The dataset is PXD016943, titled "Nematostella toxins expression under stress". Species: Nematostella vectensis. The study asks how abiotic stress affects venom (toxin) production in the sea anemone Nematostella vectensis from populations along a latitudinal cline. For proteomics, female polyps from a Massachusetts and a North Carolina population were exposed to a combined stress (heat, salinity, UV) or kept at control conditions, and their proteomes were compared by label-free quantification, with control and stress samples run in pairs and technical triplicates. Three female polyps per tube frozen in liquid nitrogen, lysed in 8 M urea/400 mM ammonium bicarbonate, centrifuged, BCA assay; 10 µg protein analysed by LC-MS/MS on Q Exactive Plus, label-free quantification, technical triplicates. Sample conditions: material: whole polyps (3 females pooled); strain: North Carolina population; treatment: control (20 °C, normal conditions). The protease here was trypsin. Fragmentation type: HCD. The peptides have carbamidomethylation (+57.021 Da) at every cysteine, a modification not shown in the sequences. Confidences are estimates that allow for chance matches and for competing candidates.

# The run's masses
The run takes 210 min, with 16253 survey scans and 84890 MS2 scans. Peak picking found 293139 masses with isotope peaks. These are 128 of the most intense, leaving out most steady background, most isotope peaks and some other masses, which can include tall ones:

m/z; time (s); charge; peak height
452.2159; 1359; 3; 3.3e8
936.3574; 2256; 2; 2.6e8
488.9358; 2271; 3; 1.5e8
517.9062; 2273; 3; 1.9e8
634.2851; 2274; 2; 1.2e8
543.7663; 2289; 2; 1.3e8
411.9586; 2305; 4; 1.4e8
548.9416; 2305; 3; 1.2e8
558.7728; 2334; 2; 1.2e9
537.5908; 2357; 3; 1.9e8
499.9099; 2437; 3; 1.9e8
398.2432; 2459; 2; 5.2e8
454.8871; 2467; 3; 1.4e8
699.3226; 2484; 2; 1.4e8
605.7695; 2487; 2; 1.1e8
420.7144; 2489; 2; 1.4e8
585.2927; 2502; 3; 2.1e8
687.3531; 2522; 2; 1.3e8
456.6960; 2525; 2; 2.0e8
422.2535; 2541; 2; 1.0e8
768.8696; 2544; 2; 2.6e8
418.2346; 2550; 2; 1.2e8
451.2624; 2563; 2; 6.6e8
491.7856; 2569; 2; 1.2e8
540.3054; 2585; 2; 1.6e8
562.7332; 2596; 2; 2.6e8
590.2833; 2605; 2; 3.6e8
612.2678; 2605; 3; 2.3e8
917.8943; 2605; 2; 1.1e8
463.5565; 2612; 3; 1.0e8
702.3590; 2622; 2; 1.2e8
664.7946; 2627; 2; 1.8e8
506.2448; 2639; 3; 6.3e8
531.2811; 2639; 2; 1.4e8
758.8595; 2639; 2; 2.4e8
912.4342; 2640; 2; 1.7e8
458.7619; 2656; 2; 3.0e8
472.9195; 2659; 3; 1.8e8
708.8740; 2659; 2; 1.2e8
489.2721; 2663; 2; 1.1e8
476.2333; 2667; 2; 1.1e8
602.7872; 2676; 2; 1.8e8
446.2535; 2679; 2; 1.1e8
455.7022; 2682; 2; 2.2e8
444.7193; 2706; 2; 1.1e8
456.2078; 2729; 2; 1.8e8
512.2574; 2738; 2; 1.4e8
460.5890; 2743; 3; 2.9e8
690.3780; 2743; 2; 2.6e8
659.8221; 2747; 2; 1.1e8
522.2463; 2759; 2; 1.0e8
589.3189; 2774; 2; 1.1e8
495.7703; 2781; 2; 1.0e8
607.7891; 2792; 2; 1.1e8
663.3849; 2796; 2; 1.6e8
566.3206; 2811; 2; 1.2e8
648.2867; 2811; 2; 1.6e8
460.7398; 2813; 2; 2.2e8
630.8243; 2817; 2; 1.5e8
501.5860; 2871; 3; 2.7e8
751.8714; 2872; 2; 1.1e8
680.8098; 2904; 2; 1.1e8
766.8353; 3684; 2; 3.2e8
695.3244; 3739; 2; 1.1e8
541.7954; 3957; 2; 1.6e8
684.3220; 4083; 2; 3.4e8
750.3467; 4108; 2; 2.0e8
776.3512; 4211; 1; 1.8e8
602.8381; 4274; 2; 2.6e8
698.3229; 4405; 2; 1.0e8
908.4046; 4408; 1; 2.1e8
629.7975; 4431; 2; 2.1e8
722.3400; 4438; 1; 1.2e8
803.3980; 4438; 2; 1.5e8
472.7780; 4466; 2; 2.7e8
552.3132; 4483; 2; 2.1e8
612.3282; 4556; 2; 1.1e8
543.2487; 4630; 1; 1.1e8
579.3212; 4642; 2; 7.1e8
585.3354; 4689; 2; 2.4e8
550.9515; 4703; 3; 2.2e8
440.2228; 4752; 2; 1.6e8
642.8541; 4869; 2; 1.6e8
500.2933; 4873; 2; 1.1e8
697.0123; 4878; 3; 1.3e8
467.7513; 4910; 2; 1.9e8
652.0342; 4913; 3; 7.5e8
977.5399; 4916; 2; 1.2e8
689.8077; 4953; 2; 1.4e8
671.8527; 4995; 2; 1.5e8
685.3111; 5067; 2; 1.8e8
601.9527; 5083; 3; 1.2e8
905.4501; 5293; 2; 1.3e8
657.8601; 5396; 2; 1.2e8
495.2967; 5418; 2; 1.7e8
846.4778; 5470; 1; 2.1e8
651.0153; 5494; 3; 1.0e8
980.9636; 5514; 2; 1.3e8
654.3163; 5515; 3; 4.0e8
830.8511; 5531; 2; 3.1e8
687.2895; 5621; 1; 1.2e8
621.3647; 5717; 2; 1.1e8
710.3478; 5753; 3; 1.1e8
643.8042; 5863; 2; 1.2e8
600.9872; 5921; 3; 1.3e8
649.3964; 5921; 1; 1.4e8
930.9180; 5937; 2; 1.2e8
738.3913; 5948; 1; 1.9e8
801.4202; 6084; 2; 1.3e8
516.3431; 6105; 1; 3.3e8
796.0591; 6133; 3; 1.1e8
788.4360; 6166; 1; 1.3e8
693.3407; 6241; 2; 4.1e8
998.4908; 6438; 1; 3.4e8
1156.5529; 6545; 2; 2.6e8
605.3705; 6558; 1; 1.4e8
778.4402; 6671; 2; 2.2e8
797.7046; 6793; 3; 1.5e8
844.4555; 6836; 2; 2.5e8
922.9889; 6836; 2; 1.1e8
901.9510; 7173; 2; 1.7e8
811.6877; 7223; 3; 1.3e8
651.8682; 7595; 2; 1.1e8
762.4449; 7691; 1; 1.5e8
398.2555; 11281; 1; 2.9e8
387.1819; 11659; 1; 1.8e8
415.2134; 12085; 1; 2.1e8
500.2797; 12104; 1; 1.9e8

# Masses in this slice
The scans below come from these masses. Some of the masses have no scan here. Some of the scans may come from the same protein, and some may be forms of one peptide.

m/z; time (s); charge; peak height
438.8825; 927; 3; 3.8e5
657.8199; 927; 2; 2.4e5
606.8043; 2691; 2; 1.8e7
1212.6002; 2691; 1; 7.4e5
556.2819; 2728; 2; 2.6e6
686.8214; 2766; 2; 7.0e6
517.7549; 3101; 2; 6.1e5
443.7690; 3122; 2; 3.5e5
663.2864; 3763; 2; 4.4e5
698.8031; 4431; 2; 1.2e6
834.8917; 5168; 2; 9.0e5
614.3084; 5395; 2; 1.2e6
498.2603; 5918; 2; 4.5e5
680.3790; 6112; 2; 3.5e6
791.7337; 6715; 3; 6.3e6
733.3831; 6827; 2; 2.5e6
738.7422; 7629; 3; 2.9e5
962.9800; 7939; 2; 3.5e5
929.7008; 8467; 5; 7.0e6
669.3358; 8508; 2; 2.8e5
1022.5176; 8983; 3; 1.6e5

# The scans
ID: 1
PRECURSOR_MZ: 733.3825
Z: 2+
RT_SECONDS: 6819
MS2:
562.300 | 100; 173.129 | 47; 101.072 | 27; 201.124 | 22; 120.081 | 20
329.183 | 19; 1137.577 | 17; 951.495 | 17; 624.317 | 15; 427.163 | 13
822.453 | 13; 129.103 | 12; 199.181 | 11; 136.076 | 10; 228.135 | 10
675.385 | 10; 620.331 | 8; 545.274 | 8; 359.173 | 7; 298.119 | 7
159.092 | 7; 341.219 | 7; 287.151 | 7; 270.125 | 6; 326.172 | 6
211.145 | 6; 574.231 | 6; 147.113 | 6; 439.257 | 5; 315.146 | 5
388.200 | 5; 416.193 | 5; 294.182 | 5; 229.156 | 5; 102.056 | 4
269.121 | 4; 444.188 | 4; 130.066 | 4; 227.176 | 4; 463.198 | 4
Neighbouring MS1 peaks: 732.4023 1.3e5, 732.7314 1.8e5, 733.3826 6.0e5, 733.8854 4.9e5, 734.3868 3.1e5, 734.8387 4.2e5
Call: TVQWEFIPGNFK [99%]
Fragment matches:
* 101.072 = Q immonium
* 102.056 = E immonium
* 120.081 = F immonium
* 129.103 = y1-H2O
* 147.113 = y1
* 159.092 = W immonium
* 173.129 = a2
* 201.124 = b2
* 211.145 = int. IP
* 228.135 = int. VQ
* 287.151 = int. QW-CO
* 294.182 = y2
* 315.146 = int. QW
* 329.183 = b3
* 416.193 = int. PGNF
* 444.188 = int. QWE
* 463.198 = int. WEF
* 545.274 = y5-NH3
* 562.300 = y5
* 624.317 = y10-H2O^2
* 675.385 = y6
* 822.453 = y7
* 951.495 = y8
* 1137.577 = y9

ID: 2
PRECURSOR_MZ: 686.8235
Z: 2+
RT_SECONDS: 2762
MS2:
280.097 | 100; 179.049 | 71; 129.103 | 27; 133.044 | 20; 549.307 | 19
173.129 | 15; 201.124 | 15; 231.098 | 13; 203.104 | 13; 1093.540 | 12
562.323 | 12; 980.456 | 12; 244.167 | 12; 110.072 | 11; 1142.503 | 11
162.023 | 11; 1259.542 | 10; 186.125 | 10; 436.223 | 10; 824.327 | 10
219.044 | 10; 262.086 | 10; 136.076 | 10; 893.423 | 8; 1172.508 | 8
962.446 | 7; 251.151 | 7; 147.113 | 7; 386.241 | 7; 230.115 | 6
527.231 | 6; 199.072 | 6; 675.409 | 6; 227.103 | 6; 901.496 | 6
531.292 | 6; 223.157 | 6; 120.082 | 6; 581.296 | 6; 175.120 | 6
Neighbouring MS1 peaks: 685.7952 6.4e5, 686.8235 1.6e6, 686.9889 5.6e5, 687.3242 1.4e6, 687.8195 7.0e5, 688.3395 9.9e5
Call: ISGKYPSCSITC [99%]
Fragment matches:
* 133.044 = C(cam) immonium
* 136.076 = Y immonium
* 173.129 = a2
* 179.049 = y1
* 186.125 = int. GK
* 201.124 = b2
* 262.086 = y2-H2O
* 280.097 = y2
* 386.241 = b4
* 436.223 = int. SGKY
* 531.292 = b5-H2O
* 549.307 = b5
* 824.327 = y7
* 893.423 = b8
* 962.446 = b9-H2O
* 980.456 = b9
* 1093.540 = b10
* 1172.508 = y10
* 1259.542 = y11

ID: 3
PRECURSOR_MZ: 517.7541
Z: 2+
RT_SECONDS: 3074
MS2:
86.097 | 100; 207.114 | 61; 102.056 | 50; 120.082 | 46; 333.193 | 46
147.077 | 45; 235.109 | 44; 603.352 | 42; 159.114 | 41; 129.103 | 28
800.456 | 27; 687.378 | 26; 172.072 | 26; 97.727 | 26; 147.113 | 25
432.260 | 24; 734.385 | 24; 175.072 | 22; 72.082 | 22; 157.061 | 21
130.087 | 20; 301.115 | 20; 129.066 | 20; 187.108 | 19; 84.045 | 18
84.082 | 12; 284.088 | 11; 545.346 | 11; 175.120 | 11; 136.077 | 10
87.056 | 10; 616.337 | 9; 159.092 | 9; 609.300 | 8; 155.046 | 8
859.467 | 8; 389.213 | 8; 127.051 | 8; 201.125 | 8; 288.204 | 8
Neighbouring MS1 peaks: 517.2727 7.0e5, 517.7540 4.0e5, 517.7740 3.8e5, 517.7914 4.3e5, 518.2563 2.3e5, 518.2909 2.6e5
Call: GNEMSEVLR [98%]
Fragment matches:
* 72.082 = V immonium
* 84.045 = E-H2O immonium
* 86.097 = L/I immonium
* 87.056 = N immonium
* 102.056 = E immonium
* 155.046 = b2-NH3
* 172.072 = b2
* 175.120 = y1
* 284.088 = b3-NH3
* 288.204 = y2
* 301.115 = b3
* 603.352 = y5
* 734.385 = y6

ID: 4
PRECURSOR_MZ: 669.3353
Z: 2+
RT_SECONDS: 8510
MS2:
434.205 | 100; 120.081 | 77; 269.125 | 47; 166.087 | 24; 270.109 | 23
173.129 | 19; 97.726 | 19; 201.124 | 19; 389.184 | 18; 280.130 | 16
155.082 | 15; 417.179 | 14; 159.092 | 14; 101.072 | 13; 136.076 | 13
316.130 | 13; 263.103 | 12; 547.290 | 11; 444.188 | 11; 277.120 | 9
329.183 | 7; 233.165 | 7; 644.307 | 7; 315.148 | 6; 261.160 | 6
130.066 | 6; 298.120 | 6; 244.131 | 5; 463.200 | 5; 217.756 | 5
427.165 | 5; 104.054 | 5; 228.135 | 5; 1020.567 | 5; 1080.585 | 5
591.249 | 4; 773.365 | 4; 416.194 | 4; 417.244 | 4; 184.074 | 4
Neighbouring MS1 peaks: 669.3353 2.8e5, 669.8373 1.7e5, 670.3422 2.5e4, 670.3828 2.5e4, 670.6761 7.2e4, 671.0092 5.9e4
Against scan 1, the neutral mass is about 128.09 Da lighter. Recurring here: that scan's b2 and b3. Moved by the same mass: scan 1's y2 to 166.087 (y1 here), y5 to 434.205 (y4 here), y6 to 547.290 (y5 here).
Call: TVQWEFIPGNF [99%]
Fragment matches:
* 101.072 = Q immonium
* 120.081 = F immonium
* 155.082 = int. PG
* 159.092 = W immonium
* 166.087 = y1
* 173.129 = a2
* 201.124 = b2
* 228.135 = int. VQ
* 233.165 = int. FI-CO
* 261.160 = int. FI
* 263.103 = y2-NH3
* 269.125 = int. PGN
* 277.120 = int. EF
* 280.130 = y2
* 298.120 = int. WE-H2O
* 315.148 = int. QW
* 316.130 = int. WE
* 329.183 = b3
* 416.194 = y4-H2O
* 417.179 = y4-NH3
* 434.205 = y4
* 444.188 = int. QWE
* 463.200 = int. WEF
* 547.290 = y5
* 644.307 = b5
* 773.365 = b6-H2O

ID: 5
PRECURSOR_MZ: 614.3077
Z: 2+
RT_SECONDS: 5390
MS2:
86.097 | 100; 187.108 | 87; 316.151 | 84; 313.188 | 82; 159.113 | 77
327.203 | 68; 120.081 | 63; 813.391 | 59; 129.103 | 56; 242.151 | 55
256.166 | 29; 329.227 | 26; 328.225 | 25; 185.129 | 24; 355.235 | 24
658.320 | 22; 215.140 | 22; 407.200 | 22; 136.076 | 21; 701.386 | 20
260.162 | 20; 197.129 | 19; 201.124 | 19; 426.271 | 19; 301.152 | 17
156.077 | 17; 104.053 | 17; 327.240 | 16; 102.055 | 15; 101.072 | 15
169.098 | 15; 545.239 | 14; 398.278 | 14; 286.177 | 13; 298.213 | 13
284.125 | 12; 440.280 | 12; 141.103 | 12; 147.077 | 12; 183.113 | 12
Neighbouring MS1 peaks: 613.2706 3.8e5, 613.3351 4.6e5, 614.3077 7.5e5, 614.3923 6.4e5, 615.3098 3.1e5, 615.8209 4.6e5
Call: TIAETEAAYMK [85%]
Fragment matches:
* 86.097 = L/I immonium
* 102.055 = E immonium
* 104.053 = M immonium
* 129.103 = y1-H2O
* 136.076 = Y immonium
* 197.129 = b2-H2O
* 215.140 = b2
* 286.177 = b3
* 407.200 = y7^2
* 813.391 = y7

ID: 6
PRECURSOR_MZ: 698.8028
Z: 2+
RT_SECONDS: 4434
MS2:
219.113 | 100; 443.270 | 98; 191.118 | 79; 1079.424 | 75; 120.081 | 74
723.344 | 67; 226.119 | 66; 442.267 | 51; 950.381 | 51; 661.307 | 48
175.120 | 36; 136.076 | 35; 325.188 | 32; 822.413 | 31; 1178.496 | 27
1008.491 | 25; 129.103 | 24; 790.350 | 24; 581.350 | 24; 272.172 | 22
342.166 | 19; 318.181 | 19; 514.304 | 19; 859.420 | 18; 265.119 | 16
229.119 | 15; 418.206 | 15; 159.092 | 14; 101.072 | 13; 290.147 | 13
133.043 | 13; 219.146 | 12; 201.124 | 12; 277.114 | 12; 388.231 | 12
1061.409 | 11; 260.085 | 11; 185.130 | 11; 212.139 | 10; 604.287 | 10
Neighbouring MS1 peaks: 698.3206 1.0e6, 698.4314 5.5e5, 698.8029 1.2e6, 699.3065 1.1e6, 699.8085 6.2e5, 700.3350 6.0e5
Call: AFVECEGWQDR [99%]
Fragment matches:
* 101.072 = Q immonium
* 120.081 = F immonium
* 133.043 = C(cam) immonium
* 159.092 = W immonium
* 175.120 = y1
* 191.118 = a2
* 201.124 = int. VE-CO
* 219.113 = b2
* 229.119 = int. VE
* 290.147 = y2
* 318.181 = b3
* 418.206 = y3
* 604.287 = y4
* 661.307 = y5
* 790.350 = y6
* 950.381 = y7
* 1061.409 = y8-H2O
* 1079.424 = y8
* 1178.496 = y9

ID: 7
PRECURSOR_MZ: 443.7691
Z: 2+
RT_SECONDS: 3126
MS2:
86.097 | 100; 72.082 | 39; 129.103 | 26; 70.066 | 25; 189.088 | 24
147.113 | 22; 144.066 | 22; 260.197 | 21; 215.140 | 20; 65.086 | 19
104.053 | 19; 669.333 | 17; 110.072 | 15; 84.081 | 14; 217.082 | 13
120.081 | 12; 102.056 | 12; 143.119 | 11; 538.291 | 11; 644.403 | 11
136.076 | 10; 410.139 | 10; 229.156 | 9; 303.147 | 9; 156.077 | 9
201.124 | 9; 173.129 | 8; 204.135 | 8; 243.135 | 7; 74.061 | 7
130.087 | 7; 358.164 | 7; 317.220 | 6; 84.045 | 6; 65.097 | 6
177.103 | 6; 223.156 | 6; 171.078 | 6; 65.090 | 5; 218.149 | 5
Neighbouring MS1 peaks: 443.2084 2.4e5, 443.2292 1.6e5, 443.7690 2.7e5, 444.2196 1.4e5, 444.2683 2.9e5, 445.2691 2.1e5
Call: LEDLVVAK [98%]
Fragment matches:
* 72.082 = V immonium
* 84.045 = E-H2O immonium
* 84.081 = K-NH3 immonium
* 86.097 = L/I immonium
* 102.056 = E immonium
* 129.103 = y1-H2O
* 130.087 = y1-NH3
* 147.113 = y1
* 201.124 = y2-NH3
* 215.140 = a2
* 218.149 = y2
* 243.135 = b2
* 317.220 = y3
* 358.164 = b3
* 644.403 = y6

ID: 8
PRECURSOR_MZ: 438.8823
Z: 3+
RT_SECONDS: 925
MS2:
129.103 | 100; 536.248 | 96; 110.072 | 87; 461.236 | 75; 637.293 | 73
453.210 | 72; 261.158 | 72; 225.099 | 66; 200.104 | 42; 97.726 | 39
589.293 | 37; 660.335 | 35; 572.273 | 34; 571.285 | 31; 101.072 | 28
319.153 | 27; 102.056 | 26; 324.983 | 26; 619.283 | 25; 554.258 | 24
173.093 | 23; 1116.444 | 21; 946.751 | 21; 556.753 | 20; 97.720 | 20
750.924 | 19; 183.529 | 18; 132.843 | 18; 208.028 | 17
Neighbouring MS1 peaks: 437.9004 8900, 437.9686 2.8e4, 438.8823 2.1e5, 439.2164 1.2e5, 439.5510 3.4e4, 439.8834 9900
Call: HSVETTAQAENK [99%]
Fragment matches:
* 101.072 = Q immonium
* 102.056 = E immonium
* 110.072 = H immonium
* 129.103 = y1-H2O
* 173.093 = int. TA
* 200.104 = int. AQ
* 225.099 = b2
* 261.158 = y2
* 319.153 = b6-H2O^2
* 453.210 = b4
* 461.236 = y4
* 536.248 = b5-H2O
* 554.258 = b5
* 571.285 = y5-H2O
* 572.273 = y5-NH3
* 589.293 = y5
* 637.293 = b6-H2O
* 660.335 = y6

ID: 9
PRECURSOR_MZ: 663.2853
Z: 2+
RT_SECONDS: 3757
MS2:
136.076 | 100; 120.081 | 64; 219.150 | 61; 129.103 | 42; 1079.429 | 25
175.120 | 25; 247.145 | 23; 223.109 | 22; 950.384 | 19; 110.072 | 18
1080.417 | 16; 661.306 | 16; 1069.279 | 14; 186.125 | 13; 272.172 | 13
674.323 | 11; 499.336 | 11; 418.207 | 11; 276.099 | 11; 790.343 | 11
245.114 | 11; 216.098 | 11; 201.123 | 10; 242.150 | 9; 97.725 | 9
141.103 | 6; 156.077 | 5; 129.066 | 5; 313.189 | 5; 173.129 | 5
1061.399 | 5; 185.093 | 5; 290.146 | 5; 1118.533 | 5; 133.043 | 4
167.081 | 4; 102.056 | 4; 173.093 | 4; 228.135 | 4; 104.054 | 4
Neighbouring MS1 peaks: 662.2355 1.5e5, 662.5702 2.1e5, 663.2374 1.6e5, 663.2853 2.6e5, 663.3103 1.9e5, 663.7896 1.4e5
Against scan 6, the neutral mass is about 71.04 Da lighter. Shared peaks include scan 6's y1, y2, y3, y5, y6, y7 and y8. Moved by the same mass: scan 6's b3 to 247.145 (b2 here).
Call: FVECEGWQDR [99%]
Fragment matches:
* 102.056 = E immonium
* 120.081 = F immonium
* 133.043 = C(cam) immonium
* 175.120 = y1
* 219.150 = a2
* 247.145 = b2
* 290.146 = y2
* 418.207 = y3
* 661.306 = y5
* 790.343 = y6
* 950.384 = y7
* 1061.399 = y8-H2O
* 1079.429 = y8

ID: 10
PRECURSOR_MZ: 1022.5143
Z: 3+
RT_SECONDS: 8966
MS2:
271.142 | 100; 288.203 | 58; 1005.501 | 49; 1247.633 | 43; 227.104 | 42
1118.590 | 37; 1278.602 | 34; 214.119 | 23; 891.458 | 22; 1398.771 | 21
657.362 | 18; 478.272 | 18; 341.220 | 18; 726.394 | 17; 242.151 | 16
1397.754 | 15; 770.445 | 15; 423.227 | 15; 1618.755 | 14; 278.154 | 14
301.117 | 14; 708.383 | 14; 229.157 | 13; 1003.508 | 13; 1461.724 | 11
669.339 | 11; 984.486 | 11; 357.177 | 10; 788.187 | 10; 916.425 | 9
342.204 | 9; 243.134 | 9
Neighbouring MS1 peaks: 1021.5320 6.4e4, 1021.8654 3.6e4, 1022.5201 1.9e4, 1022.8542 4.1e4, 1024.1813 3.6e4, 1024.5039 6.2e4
Call: GNEMSEVLRDFPELTVEINGQVESIMK picked at isotope +1 [90%]
Fragment matches:
* 278.154 = y2
* 301.117 = b3
* 342.204 = int. EVL
* 357.177 = int. EIN
* 478.272 = y4
* 891.458 = y8
* 1005.501 = y9
* 1118.590 = y10
* 1247.633 = y11
* 1278.602 = b11

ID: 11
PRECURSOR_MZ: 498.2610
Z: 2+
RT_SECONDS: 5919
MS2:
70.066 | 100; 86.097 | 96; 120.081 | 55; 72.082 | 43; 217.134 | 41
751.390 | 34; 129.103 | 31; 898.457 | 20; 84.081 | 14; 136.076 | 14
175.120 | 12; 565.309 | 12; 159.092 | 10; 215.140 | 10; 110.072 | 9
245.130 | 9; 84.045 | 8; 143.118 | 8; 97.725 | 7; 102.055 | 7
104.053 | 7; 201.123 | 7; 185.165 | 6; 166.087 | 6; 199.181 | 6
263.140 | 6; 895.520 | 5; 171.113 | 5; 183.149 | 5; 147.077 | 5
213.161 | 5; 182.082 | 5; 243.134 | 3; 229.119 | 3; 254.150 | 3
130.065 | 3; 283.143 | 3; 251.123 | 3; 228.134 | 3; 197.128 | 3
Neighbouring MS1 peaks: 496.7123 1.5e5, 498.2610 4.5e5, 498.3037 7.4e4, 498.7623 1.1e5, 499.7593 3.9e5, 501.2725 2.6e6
Call: PFWNLYR [90%]
Fragment matches:
* 70.066 = P immonium
* 86.097 = L/I immonium
* 120.081 = F immonium
* 136.076 = Y immonium
* 159.092 = W immonium
* 175.120 = y1
* 217.134 = a2
* 228.134 = int. NL
* 245.130 = b2
* 565.309 = y4
* 751.390 = y5
* 898.457 = y6

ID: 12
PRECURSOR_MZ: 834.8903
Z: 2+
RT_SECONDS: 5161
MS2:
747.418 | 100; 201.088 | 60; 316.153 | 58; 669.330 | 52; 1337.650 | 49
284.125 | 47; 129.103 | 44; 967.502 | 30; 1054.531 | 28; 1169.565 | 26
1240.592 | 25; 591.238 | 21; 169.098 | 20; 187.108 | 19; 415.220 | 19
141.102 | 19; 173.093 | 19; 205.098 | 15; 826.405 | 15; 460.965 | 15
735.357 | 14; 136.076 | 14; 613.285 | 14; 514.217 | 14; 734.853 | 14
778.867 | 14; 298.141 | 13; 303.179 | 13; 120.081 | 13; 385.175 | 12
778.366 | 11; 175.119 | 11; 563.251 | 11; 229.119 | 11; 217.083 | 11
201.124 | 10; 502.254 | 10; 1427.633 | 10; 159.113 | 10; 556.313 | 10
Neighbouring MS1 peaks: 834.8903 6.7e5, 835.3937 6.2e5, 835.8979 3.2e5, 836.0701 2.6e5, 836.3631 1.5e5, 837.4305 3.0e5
Call: AEMPADSGYPAYLGAR [99%]
Fragment matches:
* 136.076 = Y immonium
* 141.102 = int. PA-CO
* 169.098 = int. PA
* 173.093 = a2
* 175.119 = y1
* 201.088 = b2
* 284.125 = int. PAD
* 303.179 = y3
* 669.330 = y13^2
* 734.853 = y14^2
* 735.357 = y14^2 iso1
* 747.418 = y7
* 967.502 = y9
* 1054.531 = y10
* 1169.565 = y11
* 1240.592 = y12
* 1337.650 = y13

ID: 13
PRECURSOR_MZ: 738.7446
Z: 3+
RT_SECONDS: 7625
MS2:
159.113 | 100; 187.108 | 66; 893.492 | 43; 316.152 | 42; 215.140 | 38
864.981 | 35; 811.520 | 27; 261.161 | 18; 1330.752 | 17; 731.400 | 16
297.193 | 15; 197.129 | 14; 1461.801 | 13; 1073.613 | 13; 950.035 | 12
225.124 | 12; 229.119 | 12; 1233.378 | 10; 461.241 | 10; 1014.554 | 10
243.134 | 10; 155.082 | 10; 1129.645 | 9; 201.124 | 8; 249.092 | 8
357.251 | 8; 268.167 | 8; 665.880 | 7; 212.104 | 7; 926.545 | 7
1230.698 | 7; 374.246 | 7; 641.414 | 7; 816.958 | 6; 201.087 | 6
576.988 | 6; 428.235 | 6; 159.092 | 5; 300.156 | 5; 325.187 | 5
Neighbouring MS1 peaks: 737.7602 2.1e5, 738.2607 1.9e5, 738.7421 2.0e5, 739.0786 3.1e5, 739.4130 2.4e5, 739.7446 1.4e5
Call: SVELGPGIMGSIFDGIQRPLK [99%]
Fragment matches:
* 155.082 = int. GP
* 159.113 = a2
* 187.108 = b2
* 201.124 = int. SI
* 212.104 = int. GPG
* 215.140 = int. EL-CO
* 225.124 = int. EL-H2O
* 229.119 = int. VE
* 243.134 = int. EL
* 261.161 = int. IF
* 268.167 = int. LGP
* 300.156 = int. ELG
* 316.152 = b3
* 325.187 = int. LGPG
* 357.251 = y3
* 641.414 = y5
* 665.880 = y12^2
* 731.400 = y13^2
* 811.520 = y7
* 864.981 = y16^2
* 893.492 = y17^2
* 926.545 = y8
* 950.035 = y18^2
* 1014.554 = y19^2
* 1073.613 = y9
* 1330.752 = y12
* 1461.801 = y13

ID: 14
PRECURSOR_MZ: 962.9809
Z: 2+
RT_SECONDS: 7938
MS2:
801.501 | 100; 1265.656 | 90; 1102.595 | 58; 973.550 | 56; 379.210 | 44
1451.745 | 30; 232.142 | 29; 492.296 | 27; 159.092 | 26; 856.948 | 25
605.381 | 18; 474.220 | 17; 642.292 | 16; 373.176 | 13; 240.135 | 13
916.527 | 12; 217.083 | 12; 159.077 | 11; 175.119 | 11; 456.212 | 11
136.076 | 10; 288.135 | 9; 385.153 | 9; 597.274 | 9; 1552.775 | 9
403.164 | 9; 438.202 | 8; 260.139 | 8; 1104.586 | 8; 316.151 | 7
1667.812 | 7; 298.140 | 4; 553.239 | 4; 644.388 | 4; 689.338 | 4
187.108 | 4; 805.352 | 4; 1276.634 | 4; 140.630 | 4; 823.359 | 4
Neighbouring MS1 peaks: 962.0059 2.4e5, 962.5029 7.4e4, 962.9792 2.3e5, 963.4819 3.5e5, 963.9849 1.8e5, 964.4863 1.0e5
Call: ASVDTWYEGDPVLLFGR [99%]
Fragment matches:
* 136.076 = Y immonium
* 159.077 = b2
* 159.092 = W immonium
* 175.119 = y1
* 187.108 = int. SV
* 217.083 = int. DT
* 232.142 = y2
* 240.135 = b3-H2O
* 260.139 = int. TW-CO
* 288.135 = int. TW
* 298.140 = int. VDT-H2O
* 316.151 = int. VDT
* 373.176 = b4
* 379.210 = y3
* 385.153 = int. DTW-H2O
* 403.164 = int. DTW
* 456.212 = b5-H2O
* 474.220 = b5
* 492.296 = y4
* 605.381 = y5
* 642.292 = b6-H2O
* 801.501 = y7
* 805.352 = b7-H2O
* 823.359 = b7
* 916.527 = y8
* 973.550 = y9
* 1102.595 = y10
* 1265.656 = y11
* 1451.745 = y12
* 1552.775 = y13
* 1667.812 = y14

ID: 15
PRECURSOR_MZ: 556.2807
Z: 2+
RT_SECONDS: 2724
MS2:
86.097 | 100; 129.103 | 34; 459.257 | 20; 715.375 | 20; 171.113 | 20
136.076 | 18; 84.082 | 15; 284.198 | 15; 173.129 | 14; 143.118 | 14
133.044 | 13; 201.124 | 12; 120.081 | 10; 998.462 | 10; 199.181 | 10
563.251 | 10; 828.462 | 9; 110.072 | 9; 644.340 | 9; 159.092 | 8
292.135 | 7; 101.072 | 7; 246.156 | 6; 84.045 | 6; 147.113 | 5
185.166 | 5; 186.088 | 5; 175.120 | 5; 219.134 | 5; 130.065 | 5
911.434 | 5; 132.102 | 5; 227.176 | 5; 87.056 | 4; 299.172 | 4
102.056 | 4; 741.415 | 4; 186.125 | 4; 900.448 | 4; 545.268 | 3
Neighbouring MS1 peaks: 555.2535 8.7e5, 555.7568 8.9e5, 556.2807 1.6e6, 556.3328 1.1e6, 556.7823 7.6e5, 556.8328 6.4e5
Relative to scan 2, this peptide measures about 261.09 Da lighter. Recurring here: scan 2's b2. Moved by the same mass: scan 2's y7 to 563.251 (y5 here), y10 to 911.434 (y8 here), y11 to 998.462 (y9 here).
Call: ISGKYPSCSI [99%]
Fragment matches:
* 84.082 = K-NH3 immonium
* 86.097 = L/I immonium
* 132.102 = y1
* 133.044 = C(cam) immonium
* 136.076 = Y immonium
* 173.129 = a2
* 186.125 = int. GK
* 201.124 = b2
* 219.134 = y2
* 563.251 = y5
* 715.375 = b7-H2O
* 911.434 = y8
* 998.462 = y9

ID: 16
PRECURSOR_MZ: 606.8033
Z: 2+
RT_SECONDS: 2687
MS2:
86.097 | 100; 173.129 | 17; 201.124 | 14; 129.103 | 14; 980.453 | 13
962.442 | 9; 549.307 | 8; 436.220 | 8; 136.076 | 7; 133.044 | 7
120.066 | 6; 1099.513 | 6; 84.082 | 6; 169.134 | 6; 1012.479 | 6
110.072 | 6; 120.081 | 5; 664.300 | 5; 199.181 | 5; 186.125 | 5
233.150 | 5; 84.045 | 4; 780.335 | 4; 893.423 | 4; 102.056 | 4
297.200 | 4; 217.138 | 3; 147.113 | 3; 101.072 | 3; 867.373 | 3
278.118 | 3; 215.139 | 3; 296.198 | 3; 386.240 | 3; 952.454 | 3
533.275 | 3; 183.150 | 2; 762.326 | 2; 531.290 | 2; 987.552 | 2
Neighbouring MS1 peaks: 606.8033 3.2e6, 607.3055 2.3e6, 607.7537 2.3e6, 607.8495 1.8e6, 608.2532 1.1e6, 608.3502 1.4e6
Compared with scan 15, this peptide measures about 101.05 Da heavier. The peaks in common include that scan's b2. Shifted by that mass: that scan's y1 to 233.150 (y2 here), y5 to 664.300 (y6 here), y8 to 1012.479 (y9 here), y9 to 1099.513 (y10 here).
Call: ISGKYPSCSIT [99%]
Fragment matches:
* 84.082 = K-NH3 immonium
* 86.097 = L/I immonium
* 102.056 = y1-H2O
* 120.066 = y1
* 133.044 = C(cam) immonium
* 136.076 = Y immonium
* 173.129 = a2
* 186.125 = int. GK
* 201.124 = b2
* 215.139 = y2-H2O
* 233.150 = y2
* 386.240 = b4
* 436.220 = int. SGKY
* 531.290 = b5-H2O
* 549.307 = b5
* 664.300 = y6
* 893.423 = b8
* 952.454 = a9
* 962.442 = b9-H2O
* 980.453 = b9
* 1012.479 = y9
* 1099.513 = y10

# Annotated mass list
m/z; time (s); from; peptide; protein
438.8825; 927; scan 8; HSVETTAQAENK; H(+)-transporting two-sector ATPase (A7SRN1)
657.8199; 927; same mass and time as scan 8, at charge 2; HSVETTAQAENK; H(+)-transporting two-sector ATPase (A7SRN1)
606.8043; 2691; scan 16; ISGKYPSCSIT; Phospholipase A2-like central domain-containing protein (A7T773)
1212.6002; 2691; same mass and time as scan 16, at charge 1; ISGKYPSCSIT; Phospholipase A2-like central domain-containing protein (A7T773)
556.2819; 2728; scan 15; ISGKYPSCSI; Phospholipase A2-like central domain-containing protein (A7T773)
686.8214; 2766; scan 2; ISGKYPSCSITC; Phospholipase A2-like central domain-containing protein (A7T773)
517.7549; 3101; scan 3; GNEMSEVLR; H(+)-transporting two-sector ATPase (A7SRN1)
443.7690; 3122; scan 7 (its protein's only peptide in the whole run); LEDLVVAK; Inosine-5'-monophosphate dehydrogenase (A7RG06) (rests on one peptide)
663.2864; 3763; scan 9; FVECEGWQDR; UPAR/Ly6 domain-containing protein (A7S630)
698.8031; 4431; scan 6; AFVECEGWQDR; UPAR/Ly6 domain-containing protein (A7S630)
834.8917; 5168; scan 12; AEMPADSGYPAYLGAR; H(+)-transporting two-sector ATPase (A7SRN1)
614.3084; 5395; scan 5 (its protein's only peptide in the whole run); TIAETEAAYMK; Sjoegren syndrome nuclear autoantigen 1 homolog (A7RRH4) (rests on one peptide)
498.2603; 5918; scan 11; PFWNLYR; Phospholipase A2-like central domain-containing protein (A7T773)
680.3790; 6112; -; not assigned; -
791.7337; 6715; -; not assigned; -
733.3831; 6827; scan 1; TVQWEFIPGNFK; H(+)-transporting two-sector ATPase (A7SRN1)
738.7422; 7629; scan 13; SVELGPGIMGSIFDGIQRPLK; H(+)-transporting two-sector ATPase (A7SRN1)
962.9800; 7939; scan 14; ASVDTWYEGDPVLLFGR; UPAR/Ly6 domain-containing protein (A7S630)
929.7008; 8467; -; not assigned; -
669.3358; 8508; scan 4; TVQWEFIPGNF; H(+)-transporting two-sector ATPase (A7SRN1)
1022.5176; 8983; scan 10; GNEMSEVLRDFPELTVEINGQVESIMK picked at isotope +1; H(+)-transporting two-sector ATPase (A7SRN1)

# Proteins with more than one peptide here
- Scans 1, 3, 4, 8, 10, 12 and 13: 7 peptides of H(+)-transporting two-sector ATPase (NEMVEDRAFT_v1g246966, A7SRN1). These scans cover residues 86-106, 129-140, 279-305, 364-379 and 551-562 of its 615 residues.
- Scans 2, 11, 15 and 16: 4 peptides of Phospholipase A2-like central domain-containing protein (NEMVEDRAFT_v1g148607, A7T773). These scans cover residues 55-61 and 64-75 of its 82 residues.
- Scans 6, 9 and 14: 3 peptides of UPAR/Ly6 domain-containing protein (NEMVEDRAFT_v1g243126, A7S630). These scans cover residues 40-50 and 54-70 of its 134 residues.